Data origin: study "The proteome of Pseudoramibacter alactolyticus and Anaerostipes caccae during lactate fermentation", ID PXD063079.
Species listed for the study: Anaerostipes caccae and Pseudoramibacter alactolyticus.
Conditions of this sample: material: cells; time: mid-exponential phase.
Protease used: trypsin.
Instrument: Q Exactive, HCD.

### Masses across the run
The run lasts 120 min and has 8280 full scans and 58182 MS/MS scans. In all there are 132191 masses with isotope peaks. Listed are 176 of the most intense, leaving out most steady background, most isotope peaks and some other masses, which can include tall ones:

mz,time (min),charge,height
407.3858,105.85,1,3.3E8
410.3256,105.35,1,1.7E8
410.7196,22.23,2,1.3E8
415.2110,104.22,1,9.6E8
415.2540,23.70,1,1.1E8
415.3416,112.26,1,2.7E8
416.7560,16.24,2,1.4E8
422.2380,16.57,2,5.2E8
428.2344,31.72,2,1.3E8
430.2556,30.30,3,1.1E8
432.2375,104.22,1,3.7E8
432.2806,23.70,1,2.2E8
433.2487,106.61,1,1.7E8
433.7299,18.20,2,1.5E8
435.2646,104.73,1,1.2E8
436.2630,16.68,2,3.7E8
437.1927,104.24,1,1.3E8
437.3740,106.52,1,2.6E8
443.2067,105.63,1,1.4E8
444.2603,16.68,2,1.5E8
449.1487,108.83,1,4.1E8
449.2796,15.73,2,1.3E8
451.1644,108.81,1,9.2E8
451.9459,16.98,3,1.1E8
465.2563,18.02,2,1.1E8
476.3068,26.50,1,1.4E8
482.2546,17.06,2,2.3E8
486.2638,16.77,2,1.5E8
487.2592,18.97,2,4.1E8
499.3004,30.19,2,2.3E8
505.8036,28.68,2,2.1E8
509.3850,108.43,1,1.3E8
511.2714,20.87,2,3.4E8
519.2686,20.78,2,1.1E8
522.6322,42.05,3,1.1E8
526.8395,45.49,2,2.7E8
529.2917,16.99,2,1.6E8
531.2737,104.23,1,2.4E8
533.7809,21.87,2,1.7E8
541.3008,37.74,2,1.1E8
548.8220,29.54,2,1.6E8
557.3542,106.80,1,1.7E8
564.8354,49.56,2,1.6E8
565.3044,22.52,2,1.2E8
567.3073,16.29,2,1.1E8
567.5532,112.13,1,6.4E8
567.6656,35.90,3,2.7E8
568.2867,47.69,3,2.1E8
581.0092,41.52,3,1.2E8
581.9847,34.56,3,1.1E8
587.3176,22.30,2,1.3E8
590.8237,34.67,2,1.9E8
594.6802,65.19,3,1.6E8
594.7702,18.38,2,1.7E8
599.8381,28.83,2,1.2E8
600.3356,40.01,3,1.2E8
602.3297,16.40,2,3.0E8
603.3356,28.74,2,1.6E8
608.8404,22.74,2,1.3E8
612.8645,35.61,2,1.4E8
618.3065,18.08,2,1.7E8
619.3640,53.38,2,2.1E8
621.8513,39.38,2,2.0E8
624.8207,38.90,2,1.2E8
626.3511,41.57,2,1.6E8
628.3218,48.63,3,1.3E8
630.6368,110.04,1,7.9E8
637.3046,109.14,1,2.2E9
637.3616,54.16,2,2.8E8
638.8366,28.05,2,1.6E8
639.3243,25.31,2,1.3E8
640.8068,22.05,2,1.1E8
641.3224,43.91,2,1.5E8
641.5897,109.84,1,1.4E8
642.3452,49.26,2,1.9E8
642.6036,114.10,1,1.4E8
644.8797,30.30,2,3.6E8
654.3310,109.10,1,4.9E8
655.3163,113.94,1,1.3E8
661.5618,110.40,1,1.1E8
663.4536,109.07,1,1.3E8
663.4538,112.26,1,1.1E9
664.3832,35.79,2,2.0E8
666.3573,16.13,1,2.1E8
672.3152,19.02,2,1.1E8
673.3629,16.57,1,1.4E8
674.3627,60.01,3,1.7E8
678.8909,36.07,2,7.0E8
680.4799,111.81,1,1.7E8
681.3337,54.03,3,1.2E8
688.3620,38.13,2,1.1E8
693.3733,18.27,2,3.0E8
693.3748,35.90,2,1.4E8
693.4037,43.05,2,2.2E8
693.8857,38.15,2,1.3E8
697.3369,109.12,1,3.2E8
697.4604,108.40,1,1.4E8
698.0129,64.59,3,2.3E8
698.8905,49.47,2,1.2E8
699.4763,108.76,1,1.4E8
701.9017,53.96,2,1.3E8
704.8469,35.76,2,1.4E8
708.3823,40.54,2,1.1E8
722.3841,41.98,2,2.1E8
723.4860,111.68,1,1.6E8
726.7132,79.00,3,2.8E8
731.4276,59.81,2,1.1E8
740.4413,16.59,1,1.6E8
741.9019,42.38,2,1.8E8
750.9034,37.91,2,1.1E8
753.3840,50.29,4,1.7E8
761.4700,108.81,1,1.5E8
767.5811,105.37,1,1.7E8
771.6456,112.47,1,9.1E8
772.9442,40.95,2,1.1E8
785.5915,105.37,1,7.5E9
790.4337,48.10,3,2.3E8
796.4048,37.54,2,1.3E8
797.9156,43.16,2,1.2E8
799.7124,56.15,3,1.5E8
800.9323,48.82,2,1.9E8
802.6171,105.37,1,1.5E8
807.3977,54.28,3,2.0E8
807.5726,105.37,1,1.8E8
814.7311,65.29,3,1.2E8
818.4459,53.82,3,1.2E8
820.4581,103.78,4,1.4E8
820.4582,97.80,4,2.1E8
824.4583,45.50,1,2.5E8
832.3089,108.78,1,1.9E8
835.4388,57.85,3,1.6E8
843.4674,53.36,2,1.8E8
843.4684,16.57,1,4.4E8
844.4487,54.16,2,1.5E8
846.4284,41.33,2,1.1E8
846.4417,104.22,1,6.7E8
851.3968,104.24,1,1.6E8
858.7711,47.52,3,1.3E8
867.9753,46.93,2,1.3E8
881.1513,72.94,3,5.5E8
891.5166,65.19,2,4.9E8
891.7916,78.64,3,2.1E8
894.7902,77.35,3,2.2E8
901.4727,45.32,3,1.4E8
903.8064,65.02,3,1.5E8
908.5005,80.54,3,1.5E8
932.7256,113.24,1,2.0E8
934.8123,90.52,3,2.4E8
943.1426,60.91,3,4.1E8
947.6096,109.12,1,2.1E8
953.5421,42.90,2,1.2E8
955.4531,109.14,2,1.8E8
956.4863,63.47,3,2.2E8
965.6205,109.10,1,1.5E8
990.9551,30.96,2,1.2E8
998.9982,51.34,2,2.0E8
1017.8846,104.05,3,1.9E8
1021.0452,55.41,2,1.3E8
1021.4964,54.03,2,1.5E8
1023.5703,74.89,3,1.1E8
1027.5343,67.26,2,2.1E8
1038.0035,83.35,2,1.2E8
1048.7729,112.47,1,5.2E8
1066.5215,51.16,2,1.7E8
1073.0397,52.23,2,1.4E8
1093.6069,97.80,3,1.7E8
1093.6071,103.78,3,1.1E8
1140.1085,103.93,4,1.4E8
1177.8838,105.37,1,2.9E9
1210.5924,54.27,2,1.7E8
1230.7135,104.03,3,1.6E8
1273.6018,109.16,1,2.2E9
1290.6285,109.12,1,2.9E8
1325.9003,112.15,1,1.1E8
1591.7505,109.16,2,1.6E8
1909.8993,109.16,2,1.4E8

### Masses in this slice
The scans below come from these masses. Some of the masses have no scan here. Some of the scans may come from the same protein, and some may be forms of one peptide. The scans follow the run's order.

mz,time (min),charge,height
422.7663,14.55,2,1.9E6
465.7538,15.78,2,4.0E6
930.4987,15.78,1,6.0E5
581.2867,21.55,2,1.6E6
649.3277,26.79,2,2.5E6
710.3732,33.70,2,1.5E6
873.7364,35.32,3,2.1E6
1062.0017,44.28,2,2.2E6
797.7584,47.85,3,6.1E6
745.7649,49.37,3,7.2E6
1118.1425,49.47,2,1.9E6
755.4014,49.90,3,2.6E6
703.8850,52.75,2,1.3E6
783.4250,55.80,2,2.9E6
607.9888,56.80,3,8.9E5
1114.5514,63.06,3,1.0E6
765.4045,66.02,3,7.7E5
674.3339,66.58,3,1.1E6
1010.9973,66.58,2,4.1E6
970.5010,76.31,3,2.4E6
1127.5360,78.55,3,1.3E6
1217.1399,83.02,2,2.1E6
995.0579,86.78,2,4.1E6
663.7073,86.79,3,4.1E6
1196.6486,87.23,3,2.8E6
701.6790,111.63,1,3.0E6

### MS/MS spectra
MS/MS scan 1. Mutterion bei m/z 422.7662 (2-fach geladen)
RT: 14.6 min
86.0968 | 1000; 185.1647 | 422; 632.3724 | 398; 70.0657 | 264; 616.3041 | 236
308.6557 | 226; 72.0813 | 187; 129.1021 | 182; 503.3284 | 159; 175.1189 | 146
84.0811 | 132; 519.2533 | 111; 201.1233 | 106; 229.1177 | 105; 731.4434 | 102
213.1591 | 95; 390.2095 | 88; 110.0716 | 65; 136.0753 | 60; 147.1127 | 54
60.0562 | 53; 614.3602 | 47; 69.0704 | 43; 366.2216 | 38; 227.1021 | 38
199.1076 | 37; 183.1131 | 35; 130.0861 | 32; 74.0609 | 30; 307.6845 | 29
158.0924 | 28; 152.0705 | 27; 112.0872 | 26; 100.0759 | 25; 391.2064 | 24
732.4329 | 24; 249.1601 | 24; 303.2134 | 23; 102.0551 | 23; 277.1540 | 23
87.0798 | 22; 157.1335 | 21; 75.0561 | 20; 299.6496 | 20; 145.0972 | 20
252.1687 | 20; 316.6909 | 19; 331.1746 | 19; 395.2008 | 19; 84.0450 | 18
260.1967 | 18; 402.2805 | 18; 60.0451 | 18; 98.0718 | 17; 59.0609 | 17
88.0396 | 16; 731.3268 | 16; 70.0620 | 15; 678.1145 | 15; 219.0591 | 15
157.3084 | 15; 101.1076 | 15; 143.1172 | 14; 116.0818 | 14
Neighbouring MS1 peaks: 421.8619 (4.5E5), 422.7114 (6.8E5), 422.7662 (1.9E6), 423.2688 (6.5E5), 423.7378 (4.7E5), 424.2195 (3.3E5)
What each peak is: 175.1189 -> y1 | 303.2134 -> y2 | 402.2805 -> y3 | 503.3284 -> y4 | 252.1687 -> y4++ | 632.3724 -> y5 | 316.6909 -> y5++ | 731.4434 -> y6 | 366.2216 -> y6++ | 213.1591 -> b2 | 158.0924 -> y1-NH3 | 614.3602 -> y5-H2O | 307.6845 -> y5-H2O++ | 185.1647 -> a2 | 183.1131 -> int. TV-H2O | 201.1233 -> int. TV | 229.1177 -> int. VE | 72.0813 -> imm(V) | 74.0609 -> imm(T) | 84.0450 -> imm(E-H2O) | 84.0811 -> imm(K-NH3) | 86.0968 -> imm(L/I) | 101.1076 -> imm(K) | 102.0551 -> imm(E) | 112.0872 -> imm(R-NH3)
Candidate sequences: {"IVETVKR": "strong, 90%"}

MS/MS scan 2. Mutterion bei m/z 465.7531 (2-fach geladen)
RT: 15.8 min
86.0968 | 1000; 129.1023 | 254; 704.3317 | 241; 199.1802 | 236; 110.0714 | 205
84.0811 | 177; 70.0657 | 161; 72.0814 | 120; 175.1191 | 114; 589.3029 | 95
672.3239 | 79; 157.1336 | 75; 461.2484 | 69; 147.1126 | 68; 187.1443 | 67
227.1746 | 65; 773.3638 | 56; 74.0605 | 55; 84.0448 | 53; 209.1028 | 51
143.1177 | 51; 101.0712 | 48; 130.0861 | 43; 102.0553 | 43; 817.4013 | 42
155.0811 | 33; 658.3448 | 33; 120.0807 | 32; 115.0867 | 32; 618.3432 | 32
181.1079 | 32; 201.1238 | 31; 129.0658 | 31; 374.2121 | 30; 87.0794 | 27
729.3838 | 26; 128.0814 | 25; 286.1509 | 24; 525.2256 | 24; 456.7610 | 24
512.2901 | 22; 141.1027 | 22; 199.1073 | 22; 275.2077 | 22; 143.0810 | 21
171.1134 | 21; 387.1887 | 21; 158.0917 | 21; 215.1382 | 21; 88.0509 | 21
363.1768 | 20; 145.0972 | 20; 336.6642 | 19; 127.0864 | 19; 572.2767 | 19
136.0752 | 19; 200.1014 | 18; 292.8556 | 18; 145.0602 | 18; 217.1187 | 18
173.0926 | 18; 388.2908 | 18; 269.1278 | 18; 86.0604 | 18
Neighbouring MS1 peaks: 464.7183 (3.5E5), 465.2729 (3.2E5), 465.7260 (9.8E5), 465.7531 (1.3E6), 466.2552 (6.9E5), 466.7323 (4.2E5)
What each peak is: 175.1191 -> y1 | 374.2121 -> y3 | 461.2484 -> y4 | 589.3029 -> y5 | 704.3317 -> y6 | 817.4013 -> y7 | 227.1746 -> b2 | 158.0917 -> y1-NH3 | 286.1509 -> y2-NH3 | 572.2767 -> y5-NH3 | 199.1802 -> a2 | 200.1014 -> int. AQ | 84.0448 -> imm(Q-NH3) | 86.0968 -> imm(L/I) | 101.0712 -> imm(Q)
Candidate sequences: {"LLDQSAQR": "very strong, 99%"}

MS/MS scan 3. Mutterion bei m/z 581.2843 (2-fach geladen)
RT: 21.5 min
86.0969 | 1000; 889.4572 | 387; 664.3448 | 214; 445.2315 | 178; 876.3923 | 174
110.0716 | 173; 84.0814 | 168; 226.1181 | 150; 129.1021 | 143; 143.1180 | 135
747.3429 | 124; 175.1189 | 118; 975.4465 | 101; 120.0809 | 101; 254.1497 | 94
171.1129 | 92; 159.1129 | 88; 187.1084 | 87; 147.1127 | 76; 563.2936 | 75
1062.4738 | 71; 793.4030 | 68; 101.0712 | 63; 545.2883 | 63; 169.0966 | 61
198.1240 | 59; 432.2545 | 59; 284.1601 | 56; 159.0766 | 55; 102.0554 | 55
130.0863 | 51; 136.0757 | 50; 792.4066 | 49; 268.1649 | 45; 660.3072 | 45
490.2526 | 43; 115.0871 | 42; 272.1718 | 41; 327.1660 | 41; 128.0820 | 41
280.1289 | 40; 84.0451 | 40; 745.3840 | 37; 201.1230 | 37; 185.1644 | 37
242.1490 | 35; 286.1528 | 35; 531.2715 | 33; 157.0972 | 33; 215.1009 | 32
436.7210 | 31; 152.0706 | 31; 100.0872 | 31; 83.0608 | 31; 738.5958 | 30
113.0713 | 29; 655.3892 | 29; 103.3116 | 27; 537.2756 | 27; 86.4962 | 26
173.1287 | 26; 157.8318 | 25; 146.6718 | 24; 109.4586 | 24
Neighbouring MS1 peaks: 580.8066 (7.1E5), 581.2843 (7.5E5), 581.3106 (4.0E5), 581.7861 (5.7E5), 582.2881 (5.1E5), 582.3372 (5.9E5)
What each peak is: 175.1189 -> y1 | 272.1718 -> y2 | 545.2883 -> y4 | 660.3072 -> y5 | 747.3429 -> y6 | 876.3923 -> y7 | 975.4465 -> y8 | 1062.4738 -> y9 | 187.1084 -> b2 | 169.0966 -> b2-H2O | 268.1649 -> b3-H2O | 159.1129 -> a2 | 84.0451 -> imm(E-H2O) | 86.0969 -> imm(L/I) | 102.0554 -> imm(E)
Candidate sequences: {"VSVESDLC[+57.0215]PR": "very strong, 99%"}
Probable second peptide in the scan: ASIPQTMAVSR (2+, m/z 580.81): 159.0766 -> b2 | 432.2545 -> y4 | 563.2936 -> y5 | 664.3448 -> y6 | 792.4066 -> y7 | 889.4572 -> y8

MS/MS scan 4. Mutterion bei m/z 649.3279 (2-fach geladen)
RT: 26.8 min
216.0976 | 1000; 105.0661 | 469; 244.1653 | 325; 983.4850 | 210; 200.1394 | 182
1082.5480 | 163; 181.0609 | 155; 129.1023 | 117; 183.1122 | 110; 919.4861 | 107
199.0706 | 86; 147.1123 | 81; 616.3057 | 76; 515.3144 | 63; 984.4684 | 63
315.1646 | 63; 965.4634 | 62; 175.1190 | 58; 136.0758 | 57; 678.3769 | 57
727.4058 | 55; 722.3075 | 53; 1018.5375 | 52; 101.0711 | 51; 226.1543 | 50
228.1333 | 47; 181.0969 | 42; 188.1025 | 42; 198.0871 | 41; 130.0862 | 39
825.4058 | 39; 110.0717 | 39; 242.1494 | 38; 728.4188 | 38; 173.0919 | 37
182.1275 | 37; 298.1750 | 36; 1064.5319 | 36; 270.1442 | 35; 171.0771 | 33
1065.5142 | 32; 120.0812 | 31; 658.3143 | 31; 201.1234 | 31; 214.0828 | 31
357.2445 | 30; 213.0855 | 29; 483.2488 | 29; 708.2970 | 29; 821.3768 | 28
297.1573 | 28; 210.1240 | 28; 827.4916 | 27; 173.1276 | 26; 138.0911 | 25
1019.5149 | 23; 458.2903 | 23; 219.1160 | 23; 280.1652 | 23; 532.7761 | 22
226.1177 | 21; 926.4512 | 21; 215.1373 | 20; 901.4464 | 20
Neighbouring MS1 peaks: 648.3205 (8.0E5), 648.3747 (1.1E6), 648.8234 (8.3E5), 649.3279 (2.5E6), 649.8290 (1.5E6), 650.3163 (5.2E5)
What each peak is: 147.1123 -> y1 | 244.1653 -> y2 | 357.2445 -> y3 | 458.2903 -> y4 | 515.3144 -> y5 | 678.3769 -> y6 | 825.4058 -> y7 | 926.4512 -> y8 | 983.4850 -> y9 | 1082.5480 -> y10 | 216.0976 -> b2 | 315.1646 -> b3 | 129.1023 -> y1-H2O | 130.0862 -> y1-NH3 | 226.1543 -> y2-H2O | 919.4861 -> y9-CH4SO | 965.4634 -> y9-H2O | 483.2488 -> y9-H2O++ | 1064.5319 -> y10-H2O | 1065.5142 -> y10-NH3 | 532.7761 -> y10-H2O++ | 198.0871 -> b2-H2O | 199.0706 -> b2-NH3 | 297.1573 -> b3-H2O | 188.1025 -> a2 | 200.1394 -> int. QV-CO | 215.1373 -> int. TL | 228.1333 -> int. QV | 101.0711 -> imm(Q) | 136.0758 -> imm(Y)
Candidate sequences: {"SQVGTM[+15.9949]YGTLPK": "very strong, 99%"}

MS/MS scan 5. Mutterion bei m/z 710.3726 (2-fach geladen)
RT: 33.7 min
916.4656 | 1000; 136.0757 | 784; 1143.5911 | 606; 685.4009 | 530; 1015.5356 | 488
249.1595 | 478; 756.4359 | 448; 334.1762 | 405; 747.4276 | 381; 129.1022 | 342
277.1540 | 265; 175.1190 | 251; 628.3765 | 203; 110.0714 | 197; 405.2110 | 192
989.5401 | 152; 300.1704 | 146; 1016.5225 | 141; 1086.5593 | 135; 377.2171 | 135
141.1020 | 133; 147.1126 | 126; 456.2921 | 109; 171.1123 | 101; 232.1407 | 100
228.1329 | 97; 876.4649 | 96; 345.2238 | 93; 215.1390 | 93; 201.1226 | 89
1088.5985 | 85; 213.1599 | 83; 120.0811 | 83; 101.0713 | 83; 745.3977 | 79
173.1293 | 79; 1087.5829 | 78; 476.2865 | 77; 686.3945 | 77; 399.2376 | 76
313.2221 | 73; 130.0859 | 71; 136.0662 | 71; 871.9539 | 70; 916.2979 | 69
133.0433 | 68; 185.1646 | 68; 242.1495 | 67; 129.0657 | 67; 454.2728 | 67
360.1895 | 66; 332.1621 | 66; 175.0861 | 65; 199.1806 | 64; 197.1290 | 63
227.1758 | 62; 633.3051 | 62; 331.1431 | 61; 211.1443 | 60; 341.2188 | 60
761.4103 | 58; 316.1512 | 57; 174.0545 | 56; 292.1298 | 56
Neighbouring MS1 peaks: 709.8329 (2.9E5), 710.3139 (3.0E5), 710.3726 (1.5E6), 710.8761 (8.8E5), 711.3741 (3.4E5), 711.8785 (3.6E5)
What each peak is: 175.1190 -> y1 | 232.1407 -> y2 | 345.2238 -> y3 | 628.3765 -> y6 | 685.4009 -> y7 | 756.4359 -> y8 | 916.4656 -> y9 | 1015.5356 -> y10 | 1143.5911 -> y12 | 277.1540 -> b2 | 334.1762 -> b3 | 405.2110 -> b4 | 249.1595 -> a2 | 377.2171 -> a4 | 101.0713 -> int. GA-CO | 129.0657 -> int. GA | 171.1123 -> int. LG | 185.1646 -> int. VL-CO | 213.1599 -> int. VL | 228.1329 -> int. GAV | 242.1495 -> int. LGA | 331.1431 -> int. AVC[+57.0215] | 341.2188 -> int. LGAV | 133.0433 -> imm(C(cam)) | 136.0757 -> imm(Y)
Candidate sequences: {"YLGAVC[+57.0215]AGPSVLGR": "very strong, 99%"}

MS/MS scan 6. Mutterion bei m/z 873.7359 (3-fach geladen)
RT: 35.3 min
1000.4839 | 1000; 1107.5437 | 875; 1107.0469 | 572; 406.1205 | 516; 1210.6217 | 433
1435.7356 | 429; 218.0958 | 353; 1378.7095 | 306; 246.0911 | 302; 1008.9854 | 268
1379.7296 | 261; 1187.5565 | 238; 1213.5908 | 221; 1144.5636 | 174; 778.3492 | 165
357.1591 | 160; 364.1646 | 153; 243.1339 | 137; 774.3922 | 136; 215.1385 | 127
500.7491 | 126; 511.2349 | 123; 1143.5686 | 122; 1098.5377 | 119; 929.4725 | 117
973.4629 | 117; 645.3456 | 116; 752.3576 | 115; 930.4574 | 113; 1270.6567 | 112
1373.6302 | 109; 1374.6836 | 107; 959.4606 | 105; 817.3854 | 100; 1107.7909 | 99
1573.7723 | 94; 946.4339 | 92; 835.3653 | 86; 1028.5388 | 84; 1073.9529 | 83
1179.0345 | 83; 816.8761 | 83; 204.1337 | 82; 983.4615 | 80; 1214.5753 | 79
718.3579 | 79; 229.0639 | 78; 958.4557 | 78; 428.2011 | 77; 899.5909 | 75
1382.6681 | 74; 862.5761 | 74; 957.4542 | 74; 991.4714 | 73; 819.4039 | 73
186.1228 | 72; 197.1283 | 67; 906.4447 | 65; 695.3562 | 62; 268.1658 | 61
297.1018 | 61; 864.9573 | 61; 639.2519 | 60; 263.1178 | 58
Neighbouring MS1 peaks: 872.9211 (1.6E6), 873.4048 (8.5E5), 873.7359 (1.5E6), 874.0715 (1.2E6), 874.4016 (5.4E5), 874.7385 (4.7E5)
What each peak is: 645.3456 -> y5 | 774.3922 -> y6 | 1000.4839 -> y8 | 500.7491 -> y8++ | 1210.6217 -> y10 | 1378.7095 -> y12 | 1435.7356 -> y13 | 718.3579 -> y13++ | 973.4629 -> y18++ | 1008.9854 -> y19++ | 1107.0469 -> y21++ | 246.0911 -> b2 | 406.1205 -> b3 | 983.4615 -> y8-NH3 | 1098.5377 -> y21-NH3++ | 229.0639 -> b2-NH3 | 218.0958 -> a2 | 197.1283 -> int. PV | 268.1658 -> int. PVA | 357.1591 -> int. C[+57.0215]PV | 1107.5437 -> y21++ iso1
Candidate sequences: {"NMC[+57.0215]PVASN[+0.9840]GNHGPAPIPEEGQWVR picked at isotope +1": "moderate, 80%", "NMC[+57.0215]PVASNGN[+0.9840]HGPAPIPEEGQWVR picked at isotope +1": "very weak, 10%"}

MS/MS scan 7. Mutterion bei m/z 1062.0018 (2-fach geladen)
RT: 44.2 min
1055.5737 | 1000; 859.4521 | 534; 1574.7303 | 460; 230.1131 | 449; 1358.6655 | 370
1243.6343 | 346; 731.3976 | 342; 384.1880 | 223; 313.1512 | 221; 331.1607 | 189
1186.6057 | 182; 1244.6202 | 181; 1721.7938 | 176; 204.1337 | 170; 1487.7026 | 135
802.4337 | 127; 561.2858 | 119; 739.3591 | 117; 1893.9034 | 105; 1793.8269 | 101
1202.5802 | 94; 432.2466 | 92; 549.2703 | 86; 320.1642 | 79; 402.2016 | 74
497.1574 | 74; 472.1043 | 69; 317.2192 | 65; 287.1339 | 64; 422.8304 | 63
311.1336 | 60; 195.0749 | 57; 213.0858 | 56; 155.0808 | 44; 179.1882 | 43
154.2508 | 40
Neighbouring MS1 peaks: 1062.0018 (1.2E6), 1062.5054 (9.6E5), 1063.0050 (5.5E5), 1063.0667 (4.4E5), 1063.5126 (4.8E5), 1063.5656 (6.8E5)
What each peak is: 204.1337 -> y2 | 317.2192 -> y3 | 432.2466 -> y4 | 561.2858 -> y5 | 731.3976 -> y7 | 802.4337 -> y8 | 859.4521 -> y9 | 1055.5737 -> y11 | 1186.6057 -> y12 | 1243.6343 -> y13 | 1358.6655 -> y14 | 1487.7026 -> y15 | 1574.7303 -> y16 | 1721.7938 -> y17 | 1893.9034 -> y19 | 230.1131 -> b2 | 331.1607 -> b3 | 402.2016 -> b4 | 549.2703 -> b5 | 213.0858 -> b2-NH3 | 313.1512 -> b3-H2O | 384.1880 -> b4-H2O
Candidate sequences: {"TQTAFSEN[+0.9840]GMPVGAGLEDLGK": "strong, 95%"}

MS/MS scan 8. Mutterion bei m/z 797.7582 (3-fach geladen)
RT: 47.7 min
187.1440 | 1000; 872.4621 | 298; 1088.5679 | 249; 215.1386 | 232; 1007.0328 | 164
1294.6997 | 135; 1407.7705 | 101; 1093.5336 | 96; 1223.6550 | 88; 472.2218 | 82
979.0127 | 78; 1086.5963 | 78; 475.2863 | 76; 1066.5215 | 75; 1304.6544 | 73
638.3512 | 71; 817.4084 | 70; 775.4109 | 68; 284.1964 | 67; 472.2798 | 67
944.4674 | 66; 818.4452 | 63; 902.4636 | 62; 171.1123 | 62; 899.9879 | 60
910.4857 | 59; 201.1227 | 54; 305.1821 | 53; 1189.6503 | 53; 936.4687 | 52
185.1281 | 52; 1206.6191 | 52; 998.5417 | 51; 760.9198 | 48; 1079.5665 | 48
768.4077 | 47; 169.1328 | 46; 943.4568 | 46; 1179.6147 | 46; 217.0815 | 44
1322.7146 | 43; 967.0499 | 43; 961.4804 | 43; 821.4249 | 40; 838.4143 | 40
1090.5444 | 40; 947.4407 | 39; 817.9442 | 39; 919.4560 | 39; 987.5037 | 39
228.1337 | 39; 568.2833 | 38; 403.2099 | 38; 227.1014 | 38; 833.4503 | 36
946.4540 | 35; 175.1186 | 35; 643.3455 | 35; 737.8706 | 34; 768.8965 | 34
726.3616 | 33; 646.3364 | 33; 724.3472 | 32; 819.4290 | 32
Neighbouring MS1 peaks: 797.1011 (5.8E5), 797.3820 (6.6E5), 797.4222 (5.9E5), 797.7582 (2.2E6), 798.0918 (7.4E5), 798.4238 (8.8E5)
What each peak is: 305.1821 -> y3 | 475.2863 -> y5 | 638.3512 -> y6 | 775.4109 -> y7 | 872.4621 -> y8 | 1086.5963 -> y10 | 1223.6550 -> y11 | 1294.6997 -> y12 | 1407.7705 -> y13 | 817.9442 -> y15++ | 1007.0328 -> y19++ | 1088.5679 -> y20++ | 215.1386 -> b2 | 1304.6544 -> b12 | 201.1227 -> y4-NH3++ | 1206.6191 -> y11-NH3 | 1079.5665 -> y20-H2O++ | 187.1440 -> a2 | 171.1123 -> int. GI | 185.1281 -> int. LA | 228.1337 -> int. NL | 818.4452 -> y15++ iso1
Candidate sequences: {"TIYGGTYNLLAHTLPHYGITGK picked at isotope +1": "very strong, 99%"}

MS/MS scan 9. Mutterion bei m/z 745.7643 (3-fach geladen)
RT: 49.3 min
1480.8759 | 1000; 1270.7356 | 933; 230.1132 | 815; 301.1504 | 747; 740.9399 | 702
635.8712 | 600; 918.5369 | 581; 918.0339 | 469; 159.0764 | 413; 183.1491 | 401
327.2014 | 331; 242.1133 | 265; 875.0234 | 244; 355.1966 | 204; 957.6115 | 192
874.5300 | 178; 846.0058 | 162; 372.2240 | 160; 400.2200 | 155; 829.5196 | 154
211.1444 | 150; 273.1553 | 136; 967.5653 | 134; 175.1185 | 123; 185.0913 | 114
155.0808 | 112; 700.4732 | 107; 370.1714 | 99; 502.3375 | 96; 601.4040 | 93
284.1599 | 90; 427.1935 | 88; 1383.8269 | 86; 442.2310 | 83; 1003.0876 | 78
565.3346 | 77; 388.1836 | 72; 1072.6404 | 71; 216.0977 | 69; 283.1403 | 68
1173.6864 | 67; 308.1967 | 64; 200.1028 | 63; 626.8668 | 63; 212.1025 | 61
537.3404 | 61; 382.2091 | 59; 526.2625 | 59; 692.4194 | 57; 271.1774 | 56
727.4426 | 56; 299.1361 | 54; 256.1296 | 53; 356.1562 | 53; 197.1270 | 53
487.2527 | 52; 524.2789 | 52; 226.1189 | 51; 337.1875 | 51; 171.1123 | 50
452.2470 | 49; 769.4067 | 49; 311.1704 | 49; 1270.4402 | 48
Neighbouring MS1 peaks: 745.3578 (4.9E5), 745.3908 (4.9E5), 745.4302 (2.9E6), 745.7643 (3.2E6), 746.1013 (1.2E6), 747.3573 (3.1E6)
What each peak is: 175.1185 -> y1 | 502.3375 -> y4 | 601.4040 -> y5 | 700.4732 -> y6 | 829.5196 -> y7 | 957.6115 -> y8 | 1072.6404 -> y9 | 1173.6864 -> y10 | 1270.7356 -> y11 | 635.8712 -> y11++ | 1383.8269 -> y12 | 692.4194 -> y12++ | 1480.8759 -> y13 | 740.9399 -> y13++ | 846.0058 -> y15++ | 874.5300 -> y16++ | 918.0339 -> y17++ | 967.5653 -> y18++ | 1003.0876 -> y19++ | 159.0764 -> b2 | 230.1132 -> b3 | 301.1504 -> b4 | 400.2200 -> b5 | 487.2527 -> b6 | 271.1774 -> y2-NH3 | 626.8668 -> y11-H2O++ | 212.1025 -> b3-H2O | 283.1403 -> b4-H2O | 382.2091 -> b5-H2O | 526.2625 -> b7-H2O | 273.1553 -> a4 | 372.2240 -> a5 | 155.0808 -> int. GP | 171.1123 -> int. AV | 183.1491 -> int. PI-CO | 200.1028 -> int. GAA | 211.1444 -> int. PI | 242.1133 -> int. SGP | 308.1967 -> int. PIP | 355.1966 -> int. SGPI | 442.2310 -> int. PTDK | 918.5369 -> y17++ iso1
Candidate sequences: {"TGAAVSGPIPLPTDKEVVTILR picked at isotope +1": "very strong, 99%"}

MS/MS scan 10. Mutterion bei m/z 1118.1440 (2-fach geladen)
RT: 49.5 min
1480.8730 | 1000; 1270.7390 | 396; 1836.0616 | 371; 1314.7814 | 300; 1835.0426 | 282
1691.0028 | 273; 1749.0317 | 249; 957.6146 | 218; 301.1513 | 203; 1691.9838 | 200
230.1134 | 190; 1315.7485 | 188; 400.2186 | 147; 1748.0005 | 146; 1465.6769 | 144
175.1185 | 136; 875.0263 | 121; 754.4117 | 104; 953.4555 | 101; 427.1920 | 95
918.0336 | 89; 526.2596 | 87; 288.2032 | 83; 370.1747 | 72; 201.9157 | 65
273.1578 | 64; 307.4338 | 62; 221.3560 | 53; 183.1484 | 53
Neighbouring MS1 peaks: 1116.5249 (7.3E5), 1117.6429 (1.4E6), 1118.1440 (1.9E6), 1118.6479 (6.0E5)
What each peak is: 175.1185 -> y1 | 288.2032 -> y2 | 957.6146 -> y8 | 1270.7390 -> y11 | 1480.8730 -> y13 | 1691.0028 -> y15 | 1748.0005 -> y16 | 1835.0426 -> y17 | 918.0336 -> y17++ | 230.1134 -> b3 | 301.1513 -> b4 | 400.2186 -> b5 | 754.4117 -> b9 | 526.2596 -> b7-H2O | 273.1578 -> a4 | 1836.0616 -> y17 iso1
Candidate sequences: {"TGAAVSGPIPLPTDKEVVTILR picked at isotope +1": "strong, 90%"}

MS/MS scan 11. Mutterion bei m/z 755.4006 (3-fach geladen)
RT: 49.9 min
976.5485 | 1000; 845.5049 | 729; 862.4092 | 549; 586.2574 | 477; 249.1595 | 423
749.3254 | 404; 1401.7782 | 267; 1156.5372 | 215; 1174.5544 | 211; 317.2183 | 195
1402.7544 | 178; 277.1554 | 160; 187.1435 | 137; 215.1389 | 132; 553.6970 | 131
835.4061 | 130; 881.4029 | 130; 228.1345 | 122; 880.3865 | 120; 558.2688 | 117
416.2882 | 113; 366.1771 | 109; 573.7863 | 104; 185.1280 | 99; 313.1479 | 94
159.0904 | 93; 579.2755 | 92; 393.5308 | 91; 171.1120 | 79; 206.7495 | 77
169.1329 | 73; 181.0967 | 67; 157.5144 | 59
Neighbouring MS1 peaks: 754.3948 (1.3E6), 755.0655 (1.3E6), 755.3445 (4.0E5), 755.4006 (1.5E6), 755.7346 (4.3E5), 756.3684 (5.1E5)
What each peak is: 317.2183 -> y3 | 416.2882 -> y4 | 845.5049 -> y9 | 976.5485 -> y10 | 1401.7782 -> y14 | 277.1554 -> b2 | 749.3254 -> b6 | 862.4092 -> b7 | 1174.5544 -> b10 | 1156.5372 -> b10-H2O | 249.1595 -> a2 | 171.1120 -> int. GL | 187.1435 -> int. TI-CO | 215.1389 -> int. TI | 313.1479 -> int. PNT | 366.1771 -> int. DHI
Candidate sequences: {"IYGYDHIPNTIMGGTTLVGLK picked at isotope +1": "strong, 90%"}

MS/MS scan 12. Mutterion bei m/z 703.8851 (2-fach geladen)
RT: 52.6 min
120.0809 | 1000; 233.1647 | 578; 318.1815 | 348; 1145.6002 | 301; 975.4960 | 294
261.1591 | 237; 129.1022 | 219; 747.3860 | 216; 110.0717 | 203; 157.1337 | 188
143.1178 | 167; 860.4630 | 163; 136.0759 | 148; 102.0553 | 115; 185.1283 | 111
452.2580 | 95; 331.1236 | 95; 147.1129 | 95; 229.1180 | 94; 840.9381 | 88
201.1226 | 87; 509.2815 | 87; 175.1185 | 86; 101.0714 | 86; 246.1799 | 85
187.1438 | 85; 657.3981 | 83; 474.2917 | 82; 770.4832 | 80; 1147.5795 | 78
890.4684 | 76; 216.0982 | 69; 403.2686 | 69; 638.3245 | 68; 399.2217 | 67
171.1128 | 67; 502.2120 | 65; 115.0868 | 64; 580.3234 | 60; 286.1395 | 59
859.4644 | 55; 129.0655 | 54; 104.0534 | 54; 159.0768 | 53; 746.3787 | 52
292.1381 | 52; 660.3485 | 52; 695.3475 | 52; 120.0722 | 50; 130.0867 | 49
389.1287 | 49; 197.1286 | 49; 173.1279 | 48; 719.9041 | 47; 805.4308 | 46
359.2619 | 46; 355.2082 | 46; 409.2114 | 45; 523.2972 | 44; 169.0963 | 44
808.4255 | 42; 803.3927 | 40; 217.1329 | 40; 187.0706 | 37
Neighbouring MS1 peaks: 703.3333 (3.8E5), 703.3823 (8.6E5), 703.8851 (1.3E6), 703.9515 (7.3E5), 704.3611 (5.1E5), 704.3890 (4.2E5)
What each peak is: 147.1129 -> y1 | 246.1799 -> y2 | 359.2619 -> y3 | 474.2917 -> y4 | 660.3485 -> y6 | 747.3860 -> y7 | 860.4630 -> y8 | 975.4960 -> y9 | 1145.6002 -> y11 | 261.1591 -> b2 | 318.1815 -> b3 | 129.1022 -> y1-H2O | 130.0867 -> y1-NH3 | 233.1647 -> a2 | 143.1178 -> int. LG-CO | 159.0768 -> int. SA | 171.1128 -> int. LG | 173.1279 -> int. IS-CO | 187.0706 -> int. AD | 201.1226 -> int. IS | 229.1180 -> int. ID | 286.1395 -> int. GID | 389.1287 -> int. SADD | 399.2217 -> int. LGID | 120.0809 -> imm(F)
Candidate sequences: {"FLGIDISADDIVK picked at isotope +1": "very strong, 99%"}

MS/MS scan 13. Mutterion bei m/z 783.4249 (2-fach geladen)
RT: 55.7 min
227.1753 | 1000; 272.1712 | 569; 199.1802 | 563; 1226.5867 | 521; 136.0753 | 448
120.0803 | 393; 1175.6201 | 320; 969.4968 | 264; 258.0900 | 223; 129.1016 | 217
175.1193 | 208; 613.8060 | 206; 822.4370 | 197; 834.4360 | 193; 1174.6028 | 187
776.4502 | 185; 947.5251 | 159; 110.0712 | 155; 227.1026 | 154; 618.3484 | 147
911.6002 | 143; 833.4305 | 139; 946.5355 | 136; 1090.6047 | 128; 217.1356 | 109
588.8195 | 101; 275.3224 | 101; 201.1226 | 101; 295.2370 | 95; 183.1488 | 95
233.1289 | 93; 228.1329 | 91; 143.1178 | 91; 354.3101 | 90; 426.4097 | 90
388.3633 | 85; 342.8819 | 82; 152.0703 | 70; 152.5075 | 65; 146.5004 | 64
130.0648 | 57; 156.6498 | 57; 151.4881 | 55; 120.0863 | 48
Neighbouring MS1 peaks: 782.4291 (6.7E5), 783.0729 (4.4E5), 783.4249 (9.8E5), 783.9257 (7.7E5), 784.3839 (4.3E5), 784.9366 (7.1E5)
What each peak is: 618.3484 -> y5 | 822.4370 -> y7 | 969.4968 -> y8 | 1226.5867 -> y10 | 613.8060 -> y10++ | 227.1753 -> b2 | 129.1016 -> y1-H2O | 199.1802 -> a2 | 120.0803 -> imm(F)
Candidate sequences: {"ILIPC[+57.0215]FGFIQTEK": "strong, 90%"}

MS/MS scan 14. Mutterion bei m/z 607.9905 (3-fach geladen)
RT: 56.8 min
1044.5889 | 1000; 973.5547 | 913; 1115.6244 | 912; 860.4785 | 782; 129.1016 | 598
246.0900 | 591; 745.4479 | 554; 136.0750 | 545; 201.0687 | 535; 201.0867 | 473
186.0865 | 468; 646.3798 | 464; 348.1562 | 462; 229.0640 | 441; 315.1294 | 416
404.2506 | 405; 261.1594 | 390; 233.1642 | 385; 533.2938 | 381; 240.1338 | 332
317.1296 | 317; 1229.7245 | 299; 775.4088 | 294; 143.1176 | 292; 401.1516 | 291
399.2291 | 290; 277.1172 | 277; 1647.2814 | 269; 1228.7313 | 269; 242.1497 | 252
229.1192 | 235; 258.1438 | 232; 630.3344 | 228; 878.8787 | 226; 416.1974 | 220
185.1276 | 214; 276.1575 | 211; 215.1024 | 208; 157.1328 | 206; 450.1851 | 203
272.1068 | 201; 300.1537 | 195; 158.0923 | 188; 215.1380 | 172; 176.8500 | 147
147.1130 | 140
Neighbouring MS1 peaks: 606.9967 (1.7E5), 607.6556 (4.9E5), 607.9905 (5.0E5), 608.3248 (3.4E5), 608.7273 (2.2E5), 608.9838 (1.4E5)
What each peak is: 147.1130 -> y1 | 276.1575 -> y2 | 404.2506 -> y3 | 533.2938 -> y4 | 646.3798 -> y5 | 745.4479 -> y6 | 860.4785 -> y7 | 973.5547 -> y8 | 1044.5889 -> y9 | 1115.6244 -> y10 | 1228.7313 -> y11 | 246.0900 -> b2 | 317.1296 -> b3 | 129.1016 -> y1-H2O | 258.1438 -> y2-H2O | 229.0640 -> b2-NH3 | 157.1328 -> int. LA-CO | 158.0923 -> int. NA-CO | 185.1276 -> int. LA | 186.0865 -> int. NA | 201.0867 -> int. AE | 215.1024 -> int. DV | 229.1192 -> int. LD | 233.1642 -> int. FL-CO | 261.1594 -> int. FL | 277.1172 -> int. EF | 300.1537 -> int. ALD | 315.1294 -> int. NAE | 348.1562 -> int. AEF | 1229.7245 -> y11 iso1
Candidate sequences: {"MNAEFLAALDVLEKEK picked at isotope +1": "very strong, 99%"}

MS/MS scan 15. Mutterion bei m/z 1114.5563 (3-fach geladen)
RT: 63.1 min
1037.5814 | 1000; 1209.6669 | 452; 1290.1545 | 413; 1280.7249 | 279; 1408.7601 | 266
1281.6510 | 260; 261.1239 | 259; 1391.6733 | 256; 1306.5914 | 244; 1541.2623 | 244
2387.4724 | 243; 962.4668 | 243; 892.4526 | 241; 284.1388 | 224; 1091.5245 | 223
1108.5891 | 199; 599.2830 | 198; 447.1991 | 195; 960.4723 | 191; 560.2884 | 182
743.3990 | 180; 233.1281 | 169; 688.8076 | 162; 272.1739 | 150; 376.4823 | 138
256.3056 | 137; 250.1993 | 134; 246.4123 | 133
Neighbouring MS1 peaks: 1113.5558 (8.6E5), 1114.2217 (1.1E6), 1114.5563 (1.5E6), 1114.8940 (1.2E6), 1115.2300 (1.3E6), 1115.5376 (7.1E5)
What each peak is: 1037.5814 -> y9 | 1209.6669 -> y11 | 1408.7601 -> y13 | 1290.1545 -> y24++ | 261.1239 -> b2 | 447.1991 -> b3 | 560.2884 -> b4 | 1281.6510 -> y24-NH3++ | 233.1281 -> a2 | 284.1388 -> int. PW | 599.2830 -> int. PWISD
Candidate sequences: {"YPWISDPNPSYHGISFAQATAPAAFVTYIR picked at isotope +1": "strong, 90%"}

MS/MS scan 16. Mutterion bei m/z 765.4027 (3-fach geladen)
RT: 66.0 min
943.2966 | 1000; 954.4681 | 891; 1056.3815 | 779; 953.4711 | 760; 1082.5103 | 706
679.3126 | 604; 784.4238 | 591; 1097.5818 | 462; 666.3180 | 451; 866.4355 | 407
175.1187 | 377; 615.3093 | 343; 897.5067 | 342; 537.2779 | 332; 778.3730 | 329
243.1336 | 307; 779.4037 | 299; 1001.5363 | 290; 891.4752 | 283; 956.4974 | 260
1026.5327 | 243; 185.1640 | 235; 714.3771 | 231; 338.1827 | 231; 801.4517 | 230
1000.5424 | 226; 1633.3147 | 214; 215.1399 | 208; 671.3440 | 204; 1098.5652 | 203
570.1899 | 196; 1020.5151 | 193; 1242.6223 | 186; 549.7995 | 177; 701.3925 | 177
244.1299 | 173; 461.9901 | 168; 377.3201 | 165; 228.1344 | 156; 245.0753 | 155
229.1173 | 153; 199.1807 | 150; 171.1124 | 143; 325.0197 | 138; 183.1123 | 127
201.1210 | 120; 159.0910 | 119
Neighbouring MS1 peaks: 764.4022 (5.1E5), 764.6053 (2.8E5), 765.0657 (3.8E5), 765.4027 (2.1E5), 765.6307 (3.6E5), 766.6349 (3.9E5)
What each peak is: 175.1187 -> y1 | 338.1827 -> y2 | 537.2779 -> y4 | 666.3180 -> y5 | 779.4037 -> y6 | 866.4355 -> y7 | 953.4711 -> y8 | 1082.5103 -> y9 | 171.1124 -> b2 | 671.3440 -> b6 | 784.4238 -> b7 | 897.5067 -> b8 | 1026.5327 -> b9 | 1097.5818 -> b10 | 954.4681 -> y8 iso1
Candidate sequences: {"GINKEELIEAIESSIEQAYR picked at isotope +2": "very strong, 99%"}

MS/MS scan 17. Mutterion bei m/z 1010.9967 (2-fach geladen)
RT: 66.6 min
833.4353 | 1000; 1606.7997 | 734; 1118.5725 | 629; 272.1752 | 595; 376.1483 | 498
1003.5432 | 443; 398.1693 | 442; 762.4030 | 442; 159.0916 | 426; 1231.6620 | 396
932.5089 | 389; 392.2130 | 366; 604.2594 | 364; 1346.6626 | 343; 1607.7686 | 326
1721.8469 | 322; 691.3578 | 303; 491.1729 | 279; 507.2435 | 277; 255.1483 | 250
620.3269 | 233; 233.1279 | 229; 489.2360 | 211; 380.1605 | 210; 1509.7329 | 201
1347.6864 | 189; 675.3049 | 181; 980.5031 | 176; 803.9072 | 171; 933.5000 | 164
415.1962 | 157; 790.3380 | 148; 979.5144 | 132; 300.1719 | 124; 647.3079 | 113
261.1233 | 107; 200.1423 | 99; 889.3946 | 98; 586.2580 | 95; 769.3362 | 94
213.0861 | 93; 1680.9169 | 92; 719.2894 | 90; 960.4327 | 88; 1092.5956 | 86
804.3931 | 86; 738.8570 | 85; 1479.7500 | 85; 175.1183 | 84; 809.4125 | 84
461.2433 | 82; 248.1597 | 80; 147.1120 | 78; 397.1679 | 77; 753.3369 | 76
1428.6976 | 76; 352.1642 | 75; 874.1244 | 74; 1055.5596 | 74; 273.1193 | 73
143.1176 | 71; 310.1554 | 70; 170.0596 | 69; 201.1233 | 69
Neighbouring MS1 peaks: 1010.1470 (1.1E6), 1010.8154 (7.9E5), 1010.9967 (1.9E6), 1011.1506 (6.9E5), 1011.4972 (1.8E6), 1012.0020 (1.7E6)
What each peak is: 147.1120 -> y1 | 248.1597 -> y2 | 392.2130 -> y4 | 507.2435 -> y5 | 620.3269 -> y6 | 691.3578 -> y7 | 762.4030 -> y8 | 833.4353 -> y9 | 932.5089 -> y10 | 1003.5432 -> y11 | 1118.5725 -> y12 | 1231.6620 -> y13 | 1346.6626 -> y14 | 1509.7329 -> y15 | 1606.7997 -> y16 | 803.9072 -> y16++ | 1721.8469 -> y17 | 300.1719 -> b2 | 415.1962 -> b3 | 675.3049 -> b5 | 790.3380 -> b6 | 489.2360 -> y5-H2O | 272.1752 -> a2 | 213.0861 -> int. DP | 233.1279 -> int. PY-CO | 261.1233 -> int. PY | 376.1483 -> int. DPY | 604.2594 -> int. PYDLD | 159.0916 -> imm(W)
Candidate sequences: {"WLDPYDLDAVAAAIDGSTK": "very strong, 99%"}

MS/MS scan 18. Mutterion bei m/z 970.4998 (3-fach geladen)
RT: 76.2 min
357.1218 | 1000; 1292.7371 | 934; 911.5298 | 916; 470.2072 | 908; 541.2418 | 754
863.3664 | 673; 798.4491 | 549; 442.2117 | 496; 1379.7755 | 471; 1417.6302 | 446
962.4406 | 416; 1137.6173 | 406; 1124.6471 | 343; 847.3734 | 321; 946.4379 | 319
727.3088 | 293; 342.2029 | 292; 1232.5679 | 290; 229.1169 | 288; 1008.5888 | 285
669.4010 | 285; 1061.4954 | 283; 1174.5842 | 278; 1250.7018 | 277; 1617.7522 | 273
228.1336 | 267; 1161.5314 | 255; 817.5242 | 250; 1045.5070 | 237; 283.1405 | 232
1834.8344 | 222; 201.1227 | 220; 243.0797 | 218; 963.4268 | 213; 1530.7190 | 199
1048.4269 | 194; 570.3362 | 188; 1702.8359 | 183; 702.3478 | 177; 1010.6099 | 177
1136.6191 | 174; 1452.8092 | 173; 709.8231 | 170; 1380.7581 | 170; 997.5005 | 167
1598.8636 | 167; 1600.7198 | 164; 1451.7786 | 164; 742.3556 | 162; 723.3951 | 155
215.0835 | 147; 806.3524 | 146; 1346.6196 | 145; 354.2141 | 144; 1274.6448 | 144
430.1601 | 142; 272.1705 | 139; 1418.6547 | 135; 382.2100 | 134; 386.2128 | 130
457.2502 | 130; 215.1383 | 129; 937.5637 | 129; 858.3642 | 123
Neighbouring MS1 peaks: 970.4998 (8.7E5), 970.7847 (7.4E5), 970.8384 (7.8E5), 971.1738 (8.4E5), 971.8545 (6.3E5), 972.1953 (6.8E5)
What each peak is: 272.1705 -> y2 | 386.2128 -> y3 | 457.2502 -> y4 | 570.3362 -> y5 | 669.4010 -> y6 | 798.4491 -> y7 | 911.5298 -> y8 | 1010.6099 -> y9 | 1124.6471 -> y10 | 1292.7371 -> y12 | 1379.7755 -> y13 | 1048.4269 -> b8 | 1161.5314 -> b9 | 1232.5679 -> b10 | 1346.6196 -> b11 | 1417.6302 -> b12 | 1530.7190 -> b13 | 1617.7522 -> b14 | 1600.7198 -> b14-NH3 | 283.1405 -> int. PAN | 342.2029 -> int. VIE | 382.2100 -> int. PANV
Candidate sequences: {"YNEDIHEFIANALSPANVIEVLANPR": "very strong, 99%"}

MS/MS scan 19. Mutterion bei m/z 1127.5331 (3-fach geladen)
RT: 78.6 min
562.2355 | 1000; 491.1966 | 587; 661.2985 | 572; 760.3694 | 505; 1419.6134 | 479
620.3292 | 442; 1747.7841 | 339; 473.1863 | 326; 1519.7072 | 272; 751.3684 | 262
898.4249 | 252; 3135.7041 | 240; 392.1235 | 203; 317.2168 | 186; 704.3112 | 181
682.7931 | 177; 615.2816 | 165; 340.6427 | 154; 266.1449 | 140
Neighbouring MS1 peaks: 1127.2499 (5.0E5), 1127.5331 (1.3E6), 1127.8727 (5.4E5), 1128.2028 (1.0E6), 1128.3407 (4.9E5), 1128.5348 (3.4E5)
What each peak is: nothing assigned
Candidate sequences: unassigned

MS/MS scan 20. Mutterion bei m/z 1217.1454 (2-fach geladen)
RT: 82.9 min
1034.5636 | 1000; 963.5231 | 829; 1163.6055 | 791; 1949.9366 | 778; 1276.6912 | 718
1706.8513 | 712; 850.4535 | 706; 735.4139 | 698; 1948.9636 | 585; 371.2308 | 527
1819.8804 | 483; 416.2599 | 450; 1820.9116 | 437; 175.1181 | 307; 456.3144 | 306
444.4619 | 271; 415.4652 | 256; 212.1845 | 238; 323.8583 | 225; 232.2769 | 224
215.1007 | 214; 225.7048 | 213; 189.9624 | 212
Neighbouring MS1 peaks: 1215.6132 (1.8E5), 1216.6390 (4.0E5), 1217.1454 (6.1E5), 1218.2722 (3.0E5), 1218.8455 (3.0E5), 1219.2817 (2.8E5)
What each peak is: 175.1181 -> y1 | 416.2599 -> y4 | 735.4139 -> y7 | 850.4535 -> y8 | 963.5231 -> y9 | 1034.5636 -> y10 | 1163.6055 -> y11 | 1276.6912 -> y12 | 1706.8513 -> y16 | 1820.9116 -> y17 | 1949.9366 -> y18 | 371.2308 -> b4
Candidate sequences: {"LSIGIENSN[+0.9840]DLLEALDTAFAAVR": "weak, 55%", "LSIGIENSNDLLEALDTAFAAVR picked at isotope +1": "very weak, 25%", "LSIGIEN[+0.9840]SNDLLEALDTAFAAVR": "very weak, 5%"}

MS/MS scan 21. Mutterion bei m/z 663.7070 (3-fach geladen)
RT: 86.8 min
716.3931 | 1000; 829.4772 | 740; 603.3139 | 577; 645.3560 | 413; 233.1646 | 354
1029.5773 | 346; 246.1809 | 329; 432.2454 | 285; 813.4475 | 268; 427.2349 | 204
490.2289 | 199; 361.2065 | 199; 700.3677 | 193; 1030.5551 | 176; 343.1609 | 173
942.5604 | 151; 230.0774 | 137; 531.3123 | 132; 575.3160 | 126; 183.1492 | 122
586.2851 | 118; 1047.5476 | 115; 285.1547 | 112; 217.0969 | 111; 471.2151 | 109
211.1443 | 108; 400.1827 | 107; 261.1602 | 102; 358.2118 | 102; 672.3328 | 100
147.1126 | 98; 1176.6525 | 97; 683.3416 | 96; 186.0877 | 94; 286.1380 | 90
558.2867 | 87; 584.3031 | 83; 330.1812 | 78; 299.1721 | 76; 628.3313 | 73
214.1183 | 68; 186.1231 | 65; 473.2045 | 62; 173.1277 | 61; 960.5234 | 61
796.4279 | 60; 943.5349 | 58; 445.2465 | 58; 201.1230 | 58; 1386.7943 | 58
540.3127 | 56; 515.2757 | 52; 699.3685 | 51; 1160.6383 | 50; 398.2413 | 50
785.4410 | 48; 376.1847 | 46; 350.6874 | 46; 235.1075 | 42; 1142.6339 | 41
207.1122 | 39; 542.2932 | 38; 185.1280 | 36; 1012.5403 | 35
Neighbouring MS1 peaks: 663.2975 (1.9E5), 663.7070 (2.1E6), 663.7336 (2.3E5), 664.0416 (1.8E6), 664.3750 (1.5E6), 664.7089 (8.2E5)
What each peak is: 147.1126 -> y1 | 246.1809 -> y2 | 361.2065 -> y3 | 432.2454 -> y4 | 531.3123 -> y5 | 645.3560 -> y6 | 716.3931 -> y7 | 829.4772 -> y8 | 942.5604 -> y9 | 1176.6525 -> y11 | 1386.7943 -> y13 | 261.1602 -> b2 | 376.1847 -> b3 | 490.2289 -> b4 | 603.3139 -> b5 | 700.3677 -> b6 | 813.4475 -> b7 | 960.5234 -> b8 | 1047.5476 -> b9 | 1160.6383 -> b10 | 628.3313 -> y6-NH3 | 699.3685 -> y7-NH3 | 473.2045 -> b4-NH3 | 586.2851 -> b5-NH3 | 683.3416 -> b6-NH3 | 796.4279 -> b7-NH3 | 1142.6339 -> b10-H2O | 233.1646 -> a2 | 575.3160 -> a5 | 173.1277 -> int. SL-CO | 183.1492 -> int. LP-CO | 185.1280 -> int. LA | 186.0877 -> int. AN | 186.1231 -> int. NV-CO | 201.1230 -> int. SL | 207.1122 -> int. FS-CO | 211.1443 -> int. LP | 214.1183 -> int. NV | 217.0969 -> int. FS-H2O | 230.0774 -> int. DN | 235.1075 -> int. FS | 285.1547 -> int. ANV | 286.1380 -> int. VAD | 299.1721 -> int. LAN | 343.1609 -> int. IDN | 358.2118 -> int. PIF | 398.2413 -> int. LANV | 400.1827 -> int. NVAD | 445.2465 -> int. PIFS
Candidate sequences: {"FIDNLPIFSLLANVADVK": "very strong, 99%"}

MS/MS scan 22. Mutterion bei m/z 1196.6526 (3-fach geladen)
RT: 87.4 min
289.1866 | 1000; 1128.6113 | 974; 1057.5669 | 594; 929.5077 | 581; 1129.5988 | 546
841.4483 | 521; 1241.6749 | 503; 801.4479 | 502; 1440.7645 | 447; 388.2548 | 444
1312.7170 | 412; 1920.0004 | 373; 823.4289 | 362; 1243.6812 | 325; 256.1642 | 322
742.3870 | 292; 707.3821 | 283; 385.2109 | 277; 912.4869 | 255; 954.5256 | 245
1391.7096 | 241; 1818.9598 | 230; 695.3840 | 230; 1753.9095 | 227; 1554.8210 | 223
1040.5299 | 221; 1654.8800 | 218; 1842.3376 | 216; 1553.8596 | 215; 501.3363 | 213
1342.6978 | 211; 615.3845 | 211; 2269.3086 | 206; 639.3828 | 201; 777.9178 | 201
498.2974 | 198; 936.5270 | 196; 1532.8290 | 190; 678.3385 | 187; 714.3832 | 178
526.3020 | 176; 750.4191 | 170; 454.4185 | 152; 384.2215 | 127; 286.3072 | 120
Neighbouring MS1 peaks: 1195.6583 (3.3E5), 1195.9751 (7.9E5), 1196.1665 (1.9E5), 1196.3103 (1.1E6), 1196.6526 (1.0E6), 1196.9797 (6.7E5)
What each peak is: 289.1866 -> y3 | 388.2548 -> y4 | 501.3363 -> y5 | 615.3845 -> y6 | 801.4479 -> y8 | 929.5077 -> y9 | 1057.5669 -> y10 | 1128.6113 -> y11 | 1241.6749 -> y12 | 1312.7170 -> y13 | 1440.7645 -> y14 | 1553.8596 -> y15 | 1654.8800 -> y16 | 256.1642 -> b3 | 498.2974 -> b5 | 841.4483 -> b10 | 954.5256 -> b11 | 1554.8210 -> b19 | 912.4869 -> y9-NH3 | 1040.5299 -> y10-NH3 | 695.3840 -> b8-H2O | 823.4289 -> b10-H2O | 936.5270 -> b11-H2O | 384.2215 -> int. QALA | 385.2109 -> int. AALE
Candidate sequences: {"IAALEGGTGAIATASGAAAITYTLQALAQQGENIVAAK picked at isotope +2": "strong, 90%"}

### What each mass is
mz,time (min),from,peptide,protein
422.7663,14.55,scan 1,IVETVKR,rpsJ
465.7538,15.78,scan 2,LLDQSAQR,rpsJ
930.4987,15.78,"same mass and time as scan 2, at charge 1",LLDQSAQR,rpsJ
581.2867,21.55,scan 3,VSVESDLC[+57.0215]PR,pheT
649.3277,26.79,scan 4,SQVGTM[+15.9949]YGTLPK,NIF system FeS cluster assembly NifU N-terminal domain-containing protein (E6MGP3)
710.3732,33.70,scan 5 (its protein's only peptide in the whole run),YLGAVC[+57.0215]AGPSVLGR,DJ-1/PfpI family protein (E6MHZ7) (rests on one peptide)
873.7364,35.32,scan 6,NMC[+57.0215]PVASN[+0.9840]GNHGPAPIPEEGQWVR picked at isotope +1 (uncertain),NIF system FeS cluster assembly NifU N-terminal domain-containing protein (E6MGP3)
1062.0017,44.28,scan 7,TQTAFSEN[+0.9840]GMPVGAGLEDLGK,NIF system FeS cluster assembly NifU N-terminal domain-containing protein (E6MGP3)
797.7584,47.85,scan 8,TIYGGTYNLLAHTLPHYGITGK picked at isotope +1,O-acetylhomoserine aminocarboxypropyltransferase/cysteine synthase (E6MGQ3)
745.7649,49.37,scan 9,TGAAVSGPIPLPTDKEVVTILR picked at isotope +1,rpsJ
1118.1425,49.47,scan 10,TGAAVSGPIPLPTDKEVVTILR picked at isotope +1,rpsJ
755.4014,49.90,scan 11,IYGYDHIPNTIMGGTTLVGLK picked at isotope +1,pheT
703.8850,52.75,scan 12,FLGIDISADDIVK picked at isotope +1,pheT
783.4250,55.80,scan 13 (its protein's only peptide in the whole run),ILIPC[+57.0215]FGFIQTEK,FMN-binding protein (E6MHP9) (rests on one peptide)
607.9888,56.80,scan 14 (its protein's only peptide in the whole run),MNAEFLAALDVLEKEK picked at isotope +1,nusA (rests on one peptide)
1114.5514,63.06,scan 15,YPWISDPNPSYHGISFAQATAPAAFVTYIR picked at isotope +1,O-acetylhomoserine aminocarboxypropyltransferase/cysteine synthase (E6MGQ3)
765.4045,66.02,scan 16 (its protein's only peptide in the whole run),GINKEELIEAIESSIEQAYR picked at isotope +2,nusA (rests on one peptide)
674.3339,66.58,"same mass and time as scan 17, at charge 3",WLDPYDLDAVAAAIDGSTK,O-acetylhomoserine aminocarboxypropyltransferase/cysteine synthase (E6MGQ3)
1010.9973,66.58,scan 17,WLDPYDLDAVAAAIDGSTK,O-acetylhomoserine aminocarboxypropyltransferase/cysteine synthase (E6MGQ3)
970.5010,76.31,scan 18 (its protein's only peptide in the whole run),YNEDIHEFIANALSPANVIEVLANPR,nusA (rests on one peptide)
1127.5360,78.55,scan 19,unlabelled,-
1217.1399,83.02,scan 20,LSIGIENSN[+0.9840]DLLEALDTAFAAVR (uncertain),O-acetylhomoserine aminocarboxypropyltransferase/cysteine synthase (E6MGQ3)
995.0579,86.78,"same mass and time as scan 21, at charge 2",FIDNLPIFSLLANVADVK,O-acetylhomoserine aminocarboxypropyltransferase/cysteine synthase (E6MGQ3)
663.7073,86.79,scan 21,FIDNLPIFSLLANVADVK,O-acetylhomoserine aminocarboxypropyltransferase/cysteine synthase (E6MGQ3)
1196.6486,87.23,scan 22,IAALEGGTGAIATASGAAAITYTLQALAQQGENIVAAK picked at isotope +2,O-acetylhomoserine aminocarboxypropyltransferase/cysteine synthase (E6MGQ3)
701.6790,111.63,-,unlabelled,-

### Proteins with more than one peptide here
- Scans 1, 2, 9 and 10: 3 peptides of Small ribosomal subunit protein uS10 (rpsJ, E6MHM7). These scans cover residues 35-71 of its 120 residues.
- Scans 3, 11 and 12: 3 peptides of Phenylalanine--tRNA ligase beta subunit (pheT, E6MEZ8). These scans cover residues 216-225, 424-436 and 477-497 of its 797 residues.
- Scans 4, 6 and 7: 3 peptides of NIF system FeS cluster assembly NifU N-terminal domain-containing protein (HMP0721_1176, E6MGP3). These scans cover residues 9-32, 125-145 and 149-160 of its 230 residues.
- Scans 8, 15, 17, 20, 21 and 22: 6 peptides of O-acetylhomoserine aminocarboxypropyltransferase/cysteine synthase (HMP0721_1186, E6MGQ3). These scans cover residues 70-148, 234-263, 356-373 and 404-426 of its 426 residues.
- Scans 14, 16 and 18: 3 peptides of Transcription termination/antitermination protein NusA (nusA, E6MF52). These scans cover residues 1-36 and 275-300 of its 411 residues.